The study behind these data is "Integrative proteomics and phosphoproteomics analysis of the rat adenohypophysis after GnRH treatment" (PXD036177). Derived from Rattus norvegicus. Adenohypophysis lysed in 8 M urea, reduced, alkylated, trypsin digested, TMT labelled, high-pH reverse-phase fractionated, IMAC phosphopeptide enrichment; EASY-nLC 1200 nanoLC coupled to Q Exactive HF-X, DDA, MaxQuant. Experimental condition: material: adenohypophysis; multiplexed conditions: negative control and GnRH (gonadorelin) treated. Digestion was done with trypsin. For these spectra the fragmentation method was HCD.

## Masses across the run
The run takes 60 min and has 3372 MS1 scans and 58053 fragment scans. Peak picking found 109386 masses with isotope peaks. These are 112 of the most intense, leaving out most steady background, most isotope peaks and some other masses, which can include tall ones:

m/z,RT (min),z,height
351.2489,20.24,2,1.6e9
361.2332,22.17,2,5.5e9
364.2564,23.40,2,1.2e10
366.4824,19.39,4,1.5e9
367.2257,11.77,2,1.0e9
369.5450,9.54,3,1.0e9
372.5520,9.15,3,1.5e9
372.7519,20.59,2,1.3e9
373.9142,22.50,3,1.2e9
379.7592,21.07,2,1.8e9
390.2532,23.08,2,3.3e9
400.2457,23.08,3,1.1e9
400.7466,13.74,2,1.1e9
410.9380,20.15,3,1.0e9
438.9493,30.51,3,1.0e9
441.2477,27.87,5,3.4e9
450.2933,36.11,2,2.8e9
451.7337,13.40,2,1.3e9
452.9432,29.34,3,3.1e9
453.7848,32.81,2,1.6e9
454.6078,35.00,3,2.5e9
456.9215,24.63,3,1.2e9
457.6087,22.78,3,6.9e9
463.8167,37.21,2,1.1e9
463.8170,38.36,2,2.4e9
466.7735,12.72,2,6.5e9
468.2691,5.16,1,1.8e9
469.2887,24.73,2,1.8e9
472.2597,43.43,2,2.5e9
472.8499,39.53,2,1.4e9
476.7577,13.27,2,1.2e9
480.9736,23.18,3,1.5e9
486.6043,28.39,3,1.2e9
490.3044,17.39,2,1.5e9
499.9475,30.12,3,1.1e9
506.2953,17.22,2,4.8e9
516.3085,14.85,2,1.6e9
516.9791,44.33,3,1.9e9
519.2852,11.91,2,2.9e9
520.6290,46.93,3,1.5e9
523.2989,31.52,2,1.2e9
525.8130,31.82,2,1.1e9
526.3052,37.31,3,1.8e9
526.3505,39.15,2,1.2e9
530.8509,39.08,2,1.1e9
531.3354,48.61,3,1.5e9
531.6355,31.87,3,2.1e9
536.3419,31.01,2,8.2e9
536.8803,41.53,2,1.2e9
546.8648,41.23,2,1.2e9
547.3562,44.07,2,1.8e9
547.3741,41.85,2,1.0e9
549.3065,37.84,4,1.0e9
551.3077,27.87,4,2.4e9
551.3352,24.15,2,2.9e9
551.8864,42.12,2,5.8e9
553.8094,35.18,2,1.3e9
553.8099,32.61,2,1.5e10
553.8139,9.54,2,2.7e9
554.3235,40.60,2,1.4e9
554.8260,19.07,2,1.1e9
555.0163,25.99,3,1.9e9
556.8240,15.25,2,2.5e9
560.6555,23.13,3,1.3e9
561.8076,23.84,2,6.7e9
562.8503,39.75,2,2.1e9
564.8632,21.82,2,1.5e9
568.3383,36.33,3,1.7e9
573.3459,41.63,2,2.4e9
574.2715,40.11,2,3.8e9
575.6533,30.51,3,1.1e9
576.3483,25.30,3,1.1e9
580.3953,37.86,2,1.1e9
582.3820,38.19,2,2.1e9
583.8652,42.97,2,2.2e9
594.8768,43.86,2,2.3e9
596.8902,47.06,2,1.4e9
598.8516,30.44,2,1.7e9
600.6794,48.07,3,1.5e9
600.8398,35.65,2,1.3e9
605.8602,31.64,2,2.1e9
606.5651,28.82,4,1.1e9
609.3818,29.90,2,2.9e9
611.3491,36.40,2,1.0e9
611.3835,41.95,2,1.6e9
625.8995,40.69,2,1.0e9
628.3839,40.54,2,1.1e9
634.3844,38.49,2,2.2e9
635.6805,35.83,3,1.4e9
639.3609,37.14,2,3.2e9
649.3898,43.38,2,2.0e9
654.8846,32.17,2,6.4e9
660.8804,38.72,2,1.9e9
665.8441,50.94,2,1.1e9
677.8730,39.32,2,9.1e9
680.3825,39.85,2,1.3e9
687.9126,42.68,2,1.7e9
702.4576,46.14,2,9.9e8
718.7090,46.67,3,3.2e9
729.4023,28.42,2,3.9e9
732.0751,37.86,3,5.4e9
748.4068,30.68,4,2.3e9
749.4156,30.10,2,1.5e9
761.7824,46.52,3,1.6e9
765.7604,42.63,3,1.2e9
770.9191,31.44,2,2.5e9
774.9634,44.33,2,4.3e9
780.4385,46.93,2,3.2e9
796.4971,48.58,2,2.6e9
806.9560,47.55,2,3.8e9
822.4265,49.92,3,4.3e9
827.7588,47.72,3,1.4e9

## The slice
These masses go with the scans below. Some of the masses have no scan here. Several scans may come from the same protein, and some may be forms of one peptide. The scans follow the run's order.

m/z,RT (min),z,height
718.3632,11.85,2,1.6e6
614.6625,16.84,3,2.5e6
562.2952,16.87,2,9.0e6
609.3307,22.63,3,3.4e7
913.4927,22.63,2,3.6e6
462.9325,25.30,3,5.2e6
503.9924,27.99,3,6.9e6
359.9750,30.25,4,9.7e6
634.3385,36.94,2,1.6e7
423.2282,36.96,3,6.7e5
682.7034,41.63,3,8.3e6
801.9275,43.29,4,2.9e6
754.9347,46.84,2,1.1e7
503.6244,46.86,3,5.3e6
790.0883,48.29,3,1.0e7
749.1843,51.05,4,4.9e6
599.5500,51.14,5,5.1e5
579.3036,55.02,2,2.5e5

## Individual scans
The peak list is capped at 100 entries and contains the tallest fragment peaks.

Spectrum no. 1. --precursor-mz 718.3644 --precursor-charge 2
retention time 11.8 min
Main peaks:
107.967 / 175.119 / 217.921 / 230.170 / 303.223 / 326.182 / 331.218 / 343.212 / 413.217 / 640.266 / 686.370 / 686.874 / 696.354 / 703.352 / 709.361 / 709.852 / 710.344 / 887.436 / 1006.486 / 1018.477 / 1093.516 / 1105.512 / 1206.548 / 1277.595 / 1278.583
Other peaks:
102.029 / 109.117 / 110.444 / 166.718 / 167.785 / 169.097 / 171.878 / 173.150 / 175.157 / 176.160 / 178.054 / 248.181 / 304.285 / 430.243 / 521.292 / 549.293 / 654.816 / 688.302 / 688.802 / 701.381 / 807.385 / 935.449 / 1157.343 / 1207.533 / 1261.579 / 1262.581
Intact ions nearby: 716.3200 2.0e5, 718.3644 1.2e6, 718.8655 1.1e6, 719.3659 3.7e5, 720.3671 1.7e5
Assigned peaks: 175.119 y1 +R, 343.212 y3 +PA, 430.243 y4 +S, 887.436 y9, 1018.477 y10 +M, 1105.512 y11 +S, 331.218 b1 +(tmt)-T, 549.293 b3 +SM, 807.385 b6 +GSN, 935.449 b7 +Q, 1006.486 b8 +A, 1093.516 b9 +S, 326.182 y3-NH3, 413.217 y4-NH3, 303.223 a1, 521.292 a3, 709.361 precursor-H2O²⁺, 709.852 precursor-NH3²⁺, 169.097 internal PA, 230.170 tag ion
Peptide: (tmt)-TSMGSNQASPAR
Assignment confidence: almost certain, 99%

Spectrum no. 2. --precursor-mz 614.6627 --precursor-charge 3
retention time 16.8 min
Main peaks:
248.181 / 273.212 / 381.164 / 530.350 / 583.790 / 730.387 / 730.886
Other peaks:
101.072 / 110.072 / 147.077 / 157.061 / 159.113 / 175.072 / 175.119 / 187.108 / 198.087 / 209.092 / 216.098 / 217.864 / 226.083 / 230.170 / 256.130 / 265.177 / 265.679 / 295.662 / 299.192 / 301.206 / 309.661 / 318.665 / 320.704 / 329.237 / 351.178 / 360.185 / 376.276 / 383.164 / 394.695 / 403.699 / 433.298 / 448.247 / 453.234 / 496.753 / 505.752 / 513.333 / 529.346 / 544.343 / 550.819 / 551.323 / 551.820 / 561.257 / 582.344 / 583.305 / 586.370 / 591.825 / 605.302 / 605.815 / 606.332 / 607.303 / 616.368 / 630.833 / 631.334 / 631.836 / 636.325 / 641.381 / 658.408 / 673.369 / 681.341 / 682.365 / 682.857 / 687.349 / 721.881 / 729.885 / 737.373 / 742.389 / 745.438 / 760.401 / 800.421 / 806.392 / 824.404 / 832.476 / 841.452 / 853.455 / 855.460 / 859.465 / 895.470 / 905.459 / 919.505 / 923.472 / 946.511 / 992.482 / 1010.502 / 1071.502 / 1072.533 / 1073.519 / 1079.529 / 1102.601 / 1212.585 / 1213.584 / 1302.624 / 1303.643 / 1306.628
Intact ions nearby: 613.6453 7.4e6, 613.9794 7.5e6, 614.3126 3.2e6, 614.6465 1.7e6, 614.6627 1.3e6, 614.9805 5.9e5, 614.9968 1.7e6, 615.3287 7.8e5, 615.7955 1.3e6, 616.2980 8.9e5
Assigned peaks: 376.276 y1 +K(tmt), 433.298 y2 +G, 530.350 y3 +P, 265.679 y3²⁺, 658.408 y4 +Q, 745.438 y5 +S, 832.476 y6 +S, 919.505 y7 +S, 301.206 b1 +(tmt)-A, 448.247 b2 +M(ox), 636.325 b4 +ST, 737.373 b5 +T, 824.404 b6 +S, 923.472 b7 +V, 1010.502 b8 +S, 641.381 y4-NH3, 673.369 b5-CH4SO, 760.401 b6-CH4SO, 806.392 b6-H2O, 905.459 b7-H2O, 946.511 b8-CH4SO, 1079.529 b9-H2O, 273.212 a1, 101.072 immonium Q, 230.170 tag ion
Peptide: (tmt)-AM(ox)STTSVSSSQPGK(tmt)
Assignment confidence: almost certain, 99%

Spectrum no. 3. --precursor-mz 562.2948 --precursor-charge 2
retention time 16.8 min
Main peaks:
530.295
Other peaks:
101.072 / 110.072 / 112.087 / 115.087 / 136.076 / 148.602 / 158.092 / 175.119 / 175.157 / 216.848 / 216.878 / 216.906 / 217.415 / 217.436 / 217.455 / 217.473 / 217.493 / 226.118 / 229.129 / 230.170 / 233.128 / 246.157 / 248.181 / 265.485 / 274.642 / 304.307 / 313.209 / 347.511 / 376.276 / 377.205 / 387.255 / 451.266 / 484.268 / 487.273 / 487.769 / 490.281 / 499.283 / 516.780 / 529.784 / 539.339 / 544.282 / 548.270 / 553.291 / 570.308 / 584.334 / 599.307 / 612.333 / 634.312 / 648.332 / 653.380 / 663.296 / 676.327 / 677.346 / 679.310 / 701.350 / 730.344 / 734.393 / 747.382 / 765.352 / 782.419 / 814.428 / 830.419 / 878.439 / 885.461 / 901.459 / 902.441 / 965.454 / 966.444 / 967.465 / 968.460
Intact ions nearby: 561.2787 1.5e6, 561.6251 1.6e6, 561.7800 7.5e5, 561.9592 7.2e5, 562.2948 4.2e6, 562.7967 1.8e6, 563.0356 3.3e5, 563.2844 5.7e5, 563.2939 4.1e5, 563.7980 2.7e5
Assigned peaks: 175.119 y1 +R, 246.157 y2 +A, 490.281 y4 +MI, 747.382 y6 +QE, 377.205 b1 +(tmt)-M(ox), 634.312 b3 +QE, 765.352 b4 +M, 878.439 b5 +I, 158.092 y1-NH3, 229.129 y2-NH3, 730.344 y6-NH3, 570.308 b3-CH4SO, 701.350 b4-CH4SO, 530.295 precursor-CH4SO²⁺, 553.291 precursor-H2O²⁺, 101.072 immonium Q, 112.087 immonium R-NH3, 230.170 tag ion
Peptide: (tmt)-M(ox)QEMIAR
Assignment confidence: highly likely, 90%

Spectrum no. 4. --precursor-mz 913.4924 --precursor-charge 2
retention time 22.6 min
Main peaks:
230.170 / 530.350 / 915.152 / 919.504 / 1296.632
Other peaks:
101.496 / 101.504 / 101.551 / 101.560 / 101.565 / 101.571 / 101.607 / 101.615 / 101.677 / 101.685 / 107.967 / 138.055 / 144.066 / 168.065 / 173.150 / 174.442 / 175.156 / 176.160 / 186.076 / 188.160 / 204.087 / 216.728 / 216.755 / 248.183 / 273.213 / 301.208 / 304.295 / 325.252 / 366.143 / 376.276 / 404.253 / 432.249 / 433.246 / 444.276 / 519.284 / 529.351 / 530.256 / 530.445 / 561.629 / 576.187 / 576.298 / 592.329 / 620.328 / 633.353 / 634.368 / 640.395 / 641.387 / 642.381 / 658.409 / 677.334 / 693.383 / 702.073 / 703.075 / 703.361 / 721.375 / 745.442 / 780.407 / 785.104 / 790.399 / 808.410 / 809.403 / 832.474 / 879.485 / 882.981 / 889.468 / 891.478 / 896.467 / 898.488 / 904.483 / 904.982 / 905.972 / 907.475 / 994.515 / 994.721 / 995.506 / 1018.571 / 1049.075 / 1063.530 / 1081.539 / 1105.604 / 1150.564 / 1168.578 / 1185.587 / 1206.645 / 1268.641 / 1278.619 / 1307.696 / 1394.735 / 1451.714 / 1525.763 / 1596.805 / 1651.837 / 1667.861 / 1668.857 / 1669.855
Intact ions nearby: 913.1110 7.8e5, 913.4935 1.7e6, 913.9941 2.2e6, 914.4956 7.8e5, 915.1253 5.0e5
Relative to scan 2, this peptide measures about 16.00 Da lighter. The peaks in common include scan 2's b1, y1, y3, y4, y5, y6 and y7. Moved by the same mass: scan 2's b2 to 432.249, b4 to 620.328, b5 to 721.375, b6 to 808.410, b7 to 907.475.
Assigned peaks: 376.276 y1 +K(tmt), 530.350 y3 +PG, 658.409 y4 +Q, 745.442 y5 +S, 832.474 y6 +S, 919.504 y7 +S, 1018.571 y8 +V, 1105.604 y9 +S, 1206.645 y10 +T, 1307.696 y11 +T, 1394.735 y12 +S, 1525.763 y13 +M, 301.208 b1 +(tmt)-A, 432.249 b2 +M, 519.284 b3 +S, 620.328 b4 +T, 721.375 b5 +T, 808.410 b6 +S, 907.475 b7 +V, 994.515 b8 +S, 1081.539 b9 +S, 1168.578 b10 +S, 1296.632 b11 +Q, 640.395 y4-H2O, 641.387 y4-NH3, 703.361 b5-H2O, 790.399 b6-H2O, 889.468 b7-H2O, 1063.530 b9-H2O, 1150.564 b10-H2O, 1278.619 b11-H2O, 273.213 a1, 404.253 a2, 592.329 a4, 693.383 a5, 879.485 a7, 1268.641 a11, 904.483 precursor-H2O²⁺, 904.982 precursor-NH3²⁺, 230.170 tag ion
Peptide: (tmt)-AMSTTSVSSSQPGK(tmt)
Assignment confidence: almost certain, 99%

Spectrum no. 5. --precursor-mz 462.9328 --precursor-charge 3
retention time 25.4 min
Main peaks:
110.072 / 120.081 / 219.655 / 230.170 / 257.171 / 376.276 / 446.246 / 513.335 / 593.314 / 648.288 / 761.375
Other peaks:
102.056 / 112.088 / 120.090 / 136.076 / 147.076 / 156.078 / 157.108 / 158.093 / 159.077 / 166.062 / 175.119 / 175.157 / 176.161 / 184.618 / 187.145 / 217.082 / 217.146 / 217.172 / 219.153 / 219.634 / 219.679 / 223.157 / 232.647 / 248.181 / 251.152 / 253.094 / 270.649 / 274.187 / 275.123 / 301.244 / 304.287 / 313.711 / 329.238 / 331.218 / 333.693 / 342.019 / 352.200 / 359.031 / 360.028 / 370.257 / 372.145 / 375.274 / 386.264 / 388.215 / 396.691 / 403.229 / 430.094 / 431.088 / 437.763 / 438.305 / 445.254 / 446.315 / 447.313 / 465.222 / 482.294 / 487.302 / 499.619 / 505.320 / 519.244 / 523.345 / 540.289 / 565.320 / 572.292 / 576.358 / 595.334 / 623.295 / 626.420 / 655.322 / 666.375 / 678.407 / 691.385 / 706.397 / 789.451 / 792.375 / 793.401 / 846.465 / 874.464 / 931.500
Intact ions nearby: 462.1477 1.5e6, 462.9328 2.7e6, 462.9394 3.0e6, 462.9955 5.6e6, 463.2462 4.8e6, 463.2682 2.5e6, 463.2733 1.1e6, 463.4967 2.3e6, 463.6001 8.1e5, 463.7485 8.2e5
Assigned peaks: 376.276 y1 +K(tmt), 513.335 y2 +H, 257.171 y2²⁺, 626.420 y3 +L, 313.711 y3²⁺, 370.257 y4²⁺ +I, 519.244 b2 +(tmt)-C(cam)E, 648.288 b3 +E, 761.375 b4 +I, 874.464 b5 +L, 846.465 a5, 102.056 immonium E, 110.072 immonium H, 230.170 tag ion
Peptide: (tmt)-C(cam)EEILHK(tmt)
Assignment confidence: highly likely, 95%

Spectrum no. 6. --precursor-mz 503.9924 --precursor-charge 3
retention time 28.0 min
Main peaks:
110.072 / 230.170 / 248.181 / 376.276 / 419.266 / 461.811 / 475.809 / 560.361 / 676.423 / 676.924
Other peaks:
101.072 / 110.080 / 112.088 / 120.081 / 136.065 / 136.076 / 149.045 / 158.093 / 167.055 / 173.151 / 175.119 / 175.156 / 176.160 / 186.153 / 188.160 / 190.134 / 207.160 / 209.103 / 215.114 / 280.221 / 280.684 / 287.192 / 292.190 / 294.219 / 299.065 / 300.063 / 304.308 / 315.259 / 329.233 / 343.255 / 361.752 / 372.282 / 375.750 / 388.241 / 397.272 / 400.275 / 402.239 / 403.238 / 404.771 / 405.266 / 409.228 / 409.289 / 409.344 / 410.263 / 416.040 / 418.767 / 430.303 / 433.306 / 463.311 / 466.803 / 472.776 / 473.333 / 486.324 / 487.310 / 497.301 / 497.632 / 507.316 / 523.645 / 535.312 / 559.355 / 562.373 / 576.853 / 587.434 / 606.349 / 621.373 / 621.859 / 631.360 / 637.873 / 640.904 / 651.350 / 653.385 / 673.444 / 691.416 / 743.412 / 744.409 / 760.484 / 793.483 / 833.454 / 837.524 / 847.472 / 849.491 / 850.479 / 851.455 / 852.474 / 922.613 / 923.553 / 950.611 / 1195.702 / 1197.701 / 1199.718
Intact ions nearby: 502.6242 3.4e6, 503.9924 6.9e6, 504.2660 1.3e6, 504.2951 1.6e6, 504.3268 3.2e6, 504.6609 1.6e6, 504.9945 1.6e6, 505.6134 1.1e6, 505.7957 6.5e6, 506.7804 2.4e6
Assigned peaks: 376.276 y1 +K(tmt), 463.311 y2 +S, 560.361 y3 +P, 280.684 y3²⁺, 673.444 y4 +L, 760.484 y5 +S, 587.434 b1 +(tmt)-K(tmt), 294.219 b1²⁺, 375.750 b2²⁺ +Y, 837.524 b3 +S, 419.266 b3²⁺, 950.611 b4 +L, 475.809 b4²⁺, 410.263 b3-H2O²⁺, 466.803 b4-H2O²⁺, 922.613 a4, 136.076 immonium Y, 230.170 tag ion
Peptide: (tmt)-K(tmt)YSLPSK(tmt)
Assignment confidence: almost certain, 99%

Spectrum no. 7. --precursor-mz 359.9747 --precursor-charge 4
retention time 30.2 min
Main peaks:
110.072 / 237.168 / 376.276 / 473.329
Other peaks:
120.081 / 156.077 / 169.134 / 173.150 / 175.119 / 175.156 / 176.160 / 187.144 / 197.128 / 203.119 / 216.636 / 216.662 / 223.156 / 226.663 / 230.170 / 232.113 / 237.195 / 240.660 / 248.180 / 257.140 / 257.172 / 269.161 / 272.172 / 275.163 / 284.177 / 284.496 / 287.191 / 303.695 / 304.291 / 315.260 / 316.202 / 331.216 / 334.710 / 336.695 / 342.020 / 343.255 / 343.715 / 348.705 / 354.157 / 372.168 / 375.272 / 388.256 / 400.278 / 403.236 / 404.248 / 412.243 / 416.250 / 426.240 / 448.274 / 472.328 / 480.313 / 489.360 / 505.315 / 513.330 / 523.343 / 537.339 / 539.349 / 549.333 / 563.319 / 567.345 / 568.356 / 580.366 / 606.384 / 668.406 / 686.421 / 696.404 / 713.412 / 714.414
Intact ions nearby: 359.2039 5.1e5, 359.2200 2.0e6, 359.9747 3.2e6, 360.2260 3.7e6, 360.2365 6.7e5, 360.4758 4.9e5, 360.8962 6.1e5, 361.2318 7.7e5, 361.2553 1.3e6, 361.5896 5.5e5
Assigned peaks: 376.276 y1 +K(tmt), 473.329 y2 +P, 237.168 y2²⁺, 343.255 b1 +(tmt)-L, 480.313 b2 +H, 240.660 b2²⁺, 567.345 b3 +S, 284.177 b3²⁺, 714.414 b4 +F, 426.240 b5²⁺ +H, 284.496 b5³⁺, 549.333 b3-H2O, 696.404 b4-H2O, 348.705 b4-H2O²⁺, 315.260 a1, 539.349 a3, 686.421 a4, 354.157 internal HSF-H2O, 372.168 internal HSF, 110.072 immonium H, 120.081 immonium F, 230.170 tag ion
Peptide: (tmt)-LHSFHIPK(tmt)
Assignment confidence: almost certain, 99%

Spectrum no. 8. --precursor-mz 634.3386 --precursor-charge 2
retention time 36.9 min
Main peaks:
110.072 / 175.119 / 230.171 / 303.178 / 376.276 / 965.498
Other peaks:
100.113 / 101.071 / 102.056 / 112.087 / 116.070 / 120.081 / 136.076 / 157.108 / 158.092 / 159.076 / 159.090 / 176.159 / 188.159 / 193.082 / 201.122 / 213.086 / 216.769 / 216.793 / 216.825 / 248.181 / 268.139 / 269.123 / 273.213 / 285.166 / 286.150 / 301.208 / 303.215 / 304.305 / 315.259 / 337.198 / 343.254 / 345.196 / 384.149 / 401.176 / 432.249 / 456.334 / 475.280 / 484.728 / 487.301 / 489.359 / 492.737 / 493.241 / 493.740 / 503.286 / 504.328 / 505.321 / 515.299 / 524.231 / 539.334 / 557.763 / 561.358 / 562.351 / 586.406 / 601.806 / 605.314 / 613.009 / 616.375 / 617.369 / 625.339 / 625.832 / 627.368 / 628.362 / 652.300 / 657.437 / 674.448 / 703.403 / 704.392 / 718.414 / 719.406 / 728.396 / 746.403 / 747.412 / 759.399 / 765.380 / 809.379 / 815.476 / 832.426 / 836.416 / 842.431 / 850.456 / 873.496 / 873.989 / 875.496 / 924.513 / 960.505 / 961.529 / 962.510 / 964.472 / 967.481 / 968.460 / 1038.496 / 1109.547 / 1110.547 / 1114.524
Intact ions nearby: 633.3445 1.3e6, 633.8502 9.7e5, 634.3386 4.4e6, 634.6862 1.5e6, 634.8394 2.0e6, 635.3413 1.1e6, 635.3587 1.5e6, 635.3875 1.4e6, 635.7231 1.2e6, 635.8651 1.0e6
Assigned peaks: 175.119 y1 +R, 303.178 y2 +Q, 652.300 y5 +SFD, 301.208 b1 +(tmt)-A, 432.249 b2 +M, 503.286 b3 +A, 616.375 b4 +L, 703.403 b5 +S, 965.498 b7 +FD, 157.108 y1-H2O, 158.092 y1-NH3, 285.166 y2-H2O, 286.150 y2-NH3, 401.176 y3-NH3, 273.213 a1, 625.339 precursor-H2O²⁺, 101.071 immonium Q, 112.087 immonium R-NH3, 120.081 immonium F, 230.171 tag ion
Peptide: (tmt)-AMALSFDQR
Assignment confidence: almost certain, 99%

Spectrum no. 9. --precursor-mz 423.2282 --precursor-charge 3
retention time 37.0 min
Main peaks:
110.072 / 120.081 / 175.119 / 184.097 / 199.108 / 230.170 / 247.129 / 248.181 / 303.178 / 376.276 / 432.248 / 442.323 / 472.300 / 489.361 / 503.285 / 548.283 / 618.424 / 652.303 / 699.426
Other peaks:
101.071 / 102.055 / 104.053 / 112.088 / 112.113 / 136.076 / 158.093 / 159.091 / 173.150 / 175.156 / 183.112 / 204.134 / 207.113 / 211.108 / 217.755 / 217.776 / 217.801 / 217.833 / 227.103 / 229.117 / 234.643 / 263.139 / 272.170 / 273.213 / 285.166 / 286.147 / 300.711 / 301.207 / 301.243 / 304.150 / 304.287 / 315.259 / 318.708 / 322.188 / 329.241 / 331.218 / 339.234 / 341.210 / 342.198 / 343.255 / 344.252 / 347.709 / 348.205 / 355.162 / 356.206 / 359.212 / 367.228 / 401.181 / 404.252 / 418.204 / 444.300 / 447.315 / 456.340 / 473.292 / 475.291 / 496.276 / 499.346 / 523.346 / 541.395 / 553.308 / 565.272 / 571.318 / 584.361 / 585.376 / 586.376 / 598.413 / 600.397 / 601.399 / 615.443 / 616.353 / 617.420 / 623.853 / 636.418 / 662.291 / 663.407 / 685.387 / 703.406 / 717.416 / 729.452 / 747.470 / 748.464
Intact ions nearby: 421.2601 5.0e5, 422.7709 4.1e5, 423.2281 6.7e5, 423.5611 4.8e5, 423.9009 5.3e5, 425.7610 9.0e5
The same neutral mass as scan 8, in a different charge state and at about the same time. Shared peaks include that scan's b1, b2, b3, b5, y1, y2 and y5.
Assigned peaks: 175.119 y1 +R, 303.178 y2 +Q, 418.204 y3 +D, 565.272 y4 +F, 652.303 y5 +S, 301.207 b1 +(tmt)-A, 432.248 b2 +M, 503.285 b3 +A, 703.406 b5 +LS, 158.093 y1-NH3, 285.166 y2-H2O, 401.181 y3-NH3, 685.387 b5-H2O, 273.213 a1, 404.252 a2, 475.291 a3, 101.071 immonium Q, 104.053 immonium M, 112.088 immonium R-NH3, 120.081 immonium F, 230.170 tag ion
Peptide: (tmt)-AMALSFDQR
Assignment confidence: almost certain, 99%

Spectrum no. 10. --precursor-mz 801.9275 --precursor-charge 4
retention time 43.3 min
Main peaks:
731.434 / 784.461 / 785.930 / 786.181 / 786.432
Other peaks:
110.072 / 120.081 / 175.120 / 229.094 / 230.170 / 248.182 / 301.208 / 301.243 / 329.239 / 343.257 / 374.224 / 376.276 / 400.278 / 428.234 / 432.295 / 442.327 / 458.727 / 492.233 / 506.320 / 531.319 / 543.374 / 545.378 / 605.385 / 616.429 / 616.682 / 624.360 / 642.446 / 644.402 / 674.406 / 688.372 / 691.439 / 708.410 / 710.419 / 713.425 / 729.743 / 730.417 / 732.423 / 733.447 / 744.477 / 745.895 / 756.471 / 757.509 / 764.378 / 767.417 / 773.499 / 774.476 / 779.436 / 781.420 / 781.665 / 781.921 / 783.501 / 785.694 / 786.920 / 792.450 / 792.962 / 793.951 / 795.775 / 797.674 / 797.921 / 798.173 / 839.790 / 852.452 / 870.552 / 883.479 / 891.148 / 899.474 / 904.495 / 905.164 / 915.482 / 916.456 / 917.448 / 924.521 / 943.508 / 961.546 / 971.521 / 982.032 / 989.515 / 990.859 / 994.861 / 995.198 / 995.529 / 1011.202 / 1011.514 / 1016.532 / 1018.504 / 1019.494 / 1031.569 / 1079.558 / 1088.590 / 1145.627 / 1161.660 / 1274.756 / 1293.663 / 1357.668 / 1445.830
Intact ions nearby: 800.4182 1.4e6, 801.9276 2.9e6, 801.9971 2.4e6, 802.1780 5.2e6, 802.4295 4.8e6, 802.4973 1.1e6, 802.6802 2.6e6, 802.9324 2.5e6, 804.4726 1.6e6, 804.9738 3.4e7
Assigned peaks: 175.120 y1 +R, 688.372 y8²⁺, 745.895 y9²⁺ +D, 924.521 y10²⁺ +K(tmt), 616.682 y10³⁺, 982.032 y11²⁺ +D, 1031.569 y12²⁺ +V, 1088.590 y13²⁺ +N, 839.790 y16³⁺ +NNI, 905.164 y18³⁺ +PV, 943.508 y19³⁺ +D, 492.233 b2 +(tmt)-M(ox)D, 1357.668 b10, 915.482 b12²⁺ +K(tmt)D, 729.743 b13³⁺ +K(tmt), 428.234 b2-CH4SO, 624.360 b4-CH4SO, 1011.514 b7-H2O, 1293.663 b10-CH4SO, 785.930 precursor-CH4SO⁴⁺, 797.674 precursor-NH3⁴⁺, 120.081 immonium F, 230.170 tag ion, 786.181 precursor-CH4SO⁴⁺ 13C, 786.432 precursor-CH4SO⁴⁺ 13C2, 797.921 precursor-NH3⁴⁺ 13C, 798.173 precursor-NH3⁴⁺ 13C2
Peptide: (tmt)-M(ox)DPVNNINVDK(tmt)DK(tmt)PYLYC(cam)FR
Assignment confidence: highly likely, 90%

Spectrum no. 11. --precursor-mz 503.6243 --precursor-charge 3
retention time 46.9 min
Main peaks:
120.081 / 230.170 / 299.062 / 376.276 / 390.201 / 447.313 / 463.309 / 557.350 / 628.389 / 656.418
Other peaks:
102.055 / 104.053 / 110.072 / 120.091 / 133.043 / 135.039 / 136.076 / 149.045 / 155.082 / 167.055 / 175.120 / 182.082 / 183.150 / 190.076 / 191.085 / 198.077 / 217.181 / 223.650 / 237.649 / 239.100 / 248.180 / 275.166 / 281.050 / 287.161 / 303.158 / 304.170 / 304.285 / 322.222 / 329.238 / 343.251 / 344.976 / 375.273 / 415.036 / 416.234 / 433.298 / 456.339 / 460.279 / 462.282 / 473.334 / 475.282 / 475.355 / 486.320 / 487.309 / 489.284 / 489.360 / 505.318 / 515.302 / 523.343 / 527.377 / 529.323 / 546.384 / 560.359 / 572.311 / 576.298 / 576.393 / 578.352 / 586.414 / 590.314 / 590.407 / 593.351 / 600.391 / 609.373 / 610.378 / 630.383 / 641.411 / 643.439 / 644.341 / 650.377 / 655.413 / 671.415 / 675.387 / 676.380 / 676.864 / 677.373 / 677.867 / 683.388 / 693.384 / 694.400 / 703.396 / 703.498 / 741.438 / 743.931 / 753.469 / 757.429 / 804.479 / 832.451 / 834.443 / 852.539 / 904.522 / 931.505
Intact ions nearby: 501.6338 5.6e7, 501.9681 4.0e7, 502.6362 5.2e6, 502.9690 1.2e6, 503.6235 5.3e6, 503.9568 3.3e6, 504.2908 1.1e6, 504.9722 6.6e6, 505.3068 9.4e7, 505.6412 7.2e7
Assigned peaks: 376.276 y1 +K(tmt), 447.313 y2 +A, 578.352 y3 +M, 693.384 y4 +D, 460.279 y6²⁺ +LL, 590.314 b3 +(tmt)-QMT, 703.396 b4 +L, 931.505 b6 +LD, 572.311 b3-H2O, 104.053 immonium M, 230.170 tag ion
Peptide: (tmt)-QMTLLDMAK(tmt)
Assignment confidence: highly likely, 95%

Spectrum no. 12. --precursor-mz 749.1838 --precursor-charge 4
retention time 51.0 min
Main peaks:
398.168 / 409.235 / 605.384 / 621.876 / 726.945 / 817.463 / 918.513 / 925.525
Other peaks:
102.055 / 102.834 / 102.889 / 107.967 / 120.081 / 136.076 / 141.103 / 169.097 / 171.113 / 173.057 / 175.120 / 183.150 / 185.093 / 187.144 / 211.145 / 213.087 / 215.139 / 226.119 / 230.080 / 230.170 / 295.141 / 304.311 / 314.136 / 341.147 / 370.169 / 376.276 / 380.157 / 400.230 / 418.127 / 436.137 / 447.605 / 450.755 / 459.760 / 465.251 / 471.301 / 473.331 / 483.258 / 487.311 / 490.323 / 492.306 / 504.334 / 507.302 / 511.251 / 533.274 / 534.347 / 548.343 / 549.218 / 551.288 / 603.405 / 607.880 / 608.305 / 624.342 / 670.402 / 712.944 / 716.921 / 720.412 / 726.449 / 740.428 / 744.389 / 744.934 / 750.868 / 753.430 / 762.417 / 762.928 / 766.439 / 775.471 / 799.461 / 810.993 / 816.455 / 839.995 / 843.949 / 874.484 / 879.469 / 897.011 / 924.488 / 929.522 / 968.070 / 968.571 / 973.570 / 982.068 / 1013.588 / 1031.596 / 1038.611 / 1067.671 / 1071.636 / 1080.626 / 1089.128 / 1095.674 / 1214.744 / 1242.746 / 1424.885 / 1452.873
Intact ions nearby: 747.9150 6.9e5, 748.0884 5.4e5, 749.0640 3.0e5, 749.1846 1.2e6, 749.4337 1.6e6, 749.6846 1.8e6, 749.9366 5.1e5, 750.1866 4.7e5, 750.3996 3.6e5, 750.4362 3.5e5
Assigned peaks: 376.276 y1 +K(tmt), 504.334 y2 +Q, 605.384 y3 +T, 720.412 y4 +D, 817.463 y5 +P, 409.235 y5²⁺, 918.513 y6 +T, 459.760 y6²⁺, 1031.596 y7 +L, 1095.674 b8, 548.343 b8²⁺, 1242.746 b9 +F, 621.876 b9²⁺, 670.402 b10²⁺ +P, 1452.873 b11 +L, 726.945 b11²⁺, 775.471 b12²⁺ +P, 810.993 b13²⁺ +A, 897.011 b15²⁺ +GD, 925.525 b16²⁺ +G, 982.068 b17²⁺ +L, 1038.611 b18²⁺ +L, 1089.128 b19²⁺ +T, 799.461 y5-H2O, 400.230 y5-H2O²⁺, 450.755 y6-H2O²⁺, 1013.588 y7-H2O, 762.417 y13-H2O²⁺, 1080.626 b19-NH3²⁺, 1214.744 a9, 1424.885 a11, 744.934 precursor-NH3⁴⁺, 141.103 internal PA-CO, 169.097 internal PA, 171.113 internal LG, 173.057 internal GD, 183.150 internal PI-CO, 185.093 internal PD-CO, 187.144 internal LT-CO, 211.145 internal PI, 213.087 internal PD, 215.139 internal LT, 226.119 internal PAG, 230.080 internal GDG, 314.136 internal TPD, 341.147 internal PAGD, 398.168 internal PAGDG, 471.301 internal IFPL, 511.251 internal PAGDGL, 551.288 internal PLPAGD, 102.055 immonium E, 120.081 immonium F, 230.170 tag ion
Peptide: (tmt)-ERPISLGIFPLPAGDGLLTPDTQK(tmt)
Assignment confidence: almost certain, 99%

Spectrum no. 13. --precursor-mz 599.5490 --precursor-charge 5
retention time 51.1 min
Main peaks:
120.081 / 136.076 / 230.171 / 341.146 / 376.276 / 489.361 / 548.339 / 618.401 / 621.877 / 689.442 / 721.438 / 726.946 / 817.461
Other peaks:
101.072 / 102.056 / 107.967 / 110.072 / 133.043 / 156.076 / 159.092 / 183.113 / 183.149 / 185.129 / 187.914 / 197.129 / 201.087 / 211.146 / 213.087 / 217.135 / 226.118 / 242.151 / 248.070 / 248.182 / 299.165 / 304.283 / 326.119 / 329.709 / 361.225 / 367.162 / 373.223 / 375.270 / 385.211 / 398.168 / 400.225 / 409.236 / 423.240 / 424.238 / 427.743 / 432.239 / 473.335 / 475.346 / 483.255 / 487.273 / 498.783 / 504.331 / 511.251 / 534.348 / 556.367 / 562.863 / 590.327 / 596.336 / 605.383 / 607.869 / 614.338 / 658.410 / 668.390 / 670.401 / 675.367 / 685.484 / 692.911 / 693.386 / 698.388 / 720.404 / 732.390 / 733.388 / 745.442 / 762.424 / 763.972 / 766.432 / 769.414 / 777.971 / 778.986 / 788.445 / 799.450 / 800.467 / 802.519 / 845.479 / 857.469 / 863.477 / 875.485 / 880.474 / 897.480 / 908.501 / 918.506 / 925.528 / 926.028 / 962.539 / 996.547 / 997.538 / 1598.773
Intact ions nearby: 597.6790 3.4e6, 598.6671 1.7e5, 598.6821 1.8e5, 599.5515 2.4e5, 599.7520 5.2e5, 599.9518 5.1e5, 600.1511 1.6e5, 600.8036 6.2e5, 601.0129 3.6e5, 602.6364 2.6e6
Same neutral mass as scan 12, in a different charge state and at about the same time. Shared peaks include scan 12's b16²⁺, y1, y2, y3, y4, y5, y5²⁺ and y6.
Assigned peaks: 376.276 y1 +K(tmt), 504.331 y2 +Q, 605.383 y3 +T, 720.404 y4 +D, 817.461 y5 +P, 409.236 y5²⁺, 918.506 y6 +T, 548.339 b8²⁺, 621.877 b9²⁺ +F, 670.401 b10²⁺ +P, 726.946 b11²⁺ +L, 925.528 b16²⁺, 799.450 y5-H2O, 400.225 y5-H2O²⁺, 762.424 y13-H2O²⁺, 226.118 internal PAG, 341.146 internal PAGD, 398.168 internal PAGDG, 511.251 internal PAGDGL, 101.072 immonium Q, 102.056 immonium E, 120.081 immonium F, 230.171 tag ion, 926.028 b16²⁺ 13C
Peptide: (tmt)-ERPISLGIFPLPAGDGLLTPDTQK(tmt)
Assignment confidence: highly likely, 90%

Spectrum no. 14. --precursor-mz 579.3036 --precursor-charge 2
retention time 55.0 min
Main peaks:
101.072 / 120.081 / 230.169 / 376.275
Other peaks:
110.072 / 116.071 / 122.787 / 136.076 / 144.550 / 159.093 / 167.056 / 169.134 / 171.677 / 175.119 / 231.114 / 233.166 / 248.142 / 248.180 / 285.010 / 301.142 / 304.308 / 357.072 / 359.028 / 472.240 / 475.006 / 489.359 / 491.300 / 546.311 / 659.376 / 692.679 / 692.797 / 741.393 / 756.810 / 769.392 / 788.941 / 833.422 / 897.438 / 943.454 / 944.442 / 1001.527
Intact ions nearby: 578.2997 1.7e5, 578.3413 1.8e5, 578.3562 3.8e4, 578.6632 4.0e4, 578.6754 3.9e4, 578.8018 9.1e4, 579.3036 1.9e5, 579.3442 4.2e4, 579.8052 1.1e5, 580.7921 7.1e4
Assigned peaks: none made
Peptide: not identified

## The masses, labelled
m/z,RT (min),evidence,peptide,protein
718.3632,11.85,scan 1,(tmt)-TSMGSNQASPAR,Niban1
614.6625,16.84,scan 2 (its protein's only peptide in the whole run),(tmt)-AM(ox)STTSVSSSQPGK(tmt),Dbnl (rests on one peptide)
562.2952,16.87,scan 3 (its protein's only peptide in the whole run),(tmt)-M(ox)QEMIAR,Septin2 (rests on one peptide)
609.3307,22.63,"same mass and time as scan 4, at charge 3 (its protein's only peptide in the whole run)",(tmt)-AMSTTSVSSSQPGK(tmt),Dbnl (rests on one peptide)
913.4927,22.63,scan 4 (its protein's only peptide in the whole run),(tmt)-AMSTTSVSSSQPGK(tmt),Dbnl (rests on one peptide)
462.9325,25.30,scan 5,(tmt)-C(cam)EEILHK(tmt),Baz1b
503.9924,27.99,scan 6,(tmt)-K(tmt)YSLPSK(tmt),Baz1b
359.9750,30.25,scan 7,(tmt)-LHSFHIPK(tmt),Baz1b
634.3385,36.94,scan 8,(tmt)-AMALSFDQR,Lrba
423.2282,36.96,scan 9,(tmt)-AMALSFDQR,Lrba
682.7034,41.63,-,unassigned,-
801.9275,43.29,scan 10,(tmt)-M(ox)DPVNNINVDK(tmt)DK(tmt)PYLYC(cam)FR,Lrba
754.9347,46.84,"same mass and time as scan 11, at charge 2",(tmt)-QMTLLDMAK(tmt),Baz1b
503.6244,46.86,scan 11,(tmt)-QMTLLDMAK(tmt),Baz1b
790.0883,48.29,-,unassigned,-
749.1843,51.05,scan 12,(tmt)-ERPISLGIFPLPAGDGLLTPDTQK(tmt),Spag9
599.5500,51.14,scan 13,(tmt)-ERPISLGIFPLPAGDGLLTPDTQK(tmt),Spag9
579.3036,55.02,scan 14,unassigned,-

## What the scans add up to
- Scans 5, 6, 7 and 11: 4 peptides of Tyrosine-protein kinase BAZ1B (Baz1b, A6J0E2). These scans cover residues 280-286, 377-384, 435-443 and 1341-1347 of its 1476 residues.
- Scans 8, 9 and 10: 2 peptides of Lipopolysaccharide-responsive and beige-like anchor protein (Lrba, A0A0G2JYR4). These scans cover residues 239-258 and 2846-2854 of its 2883 residues.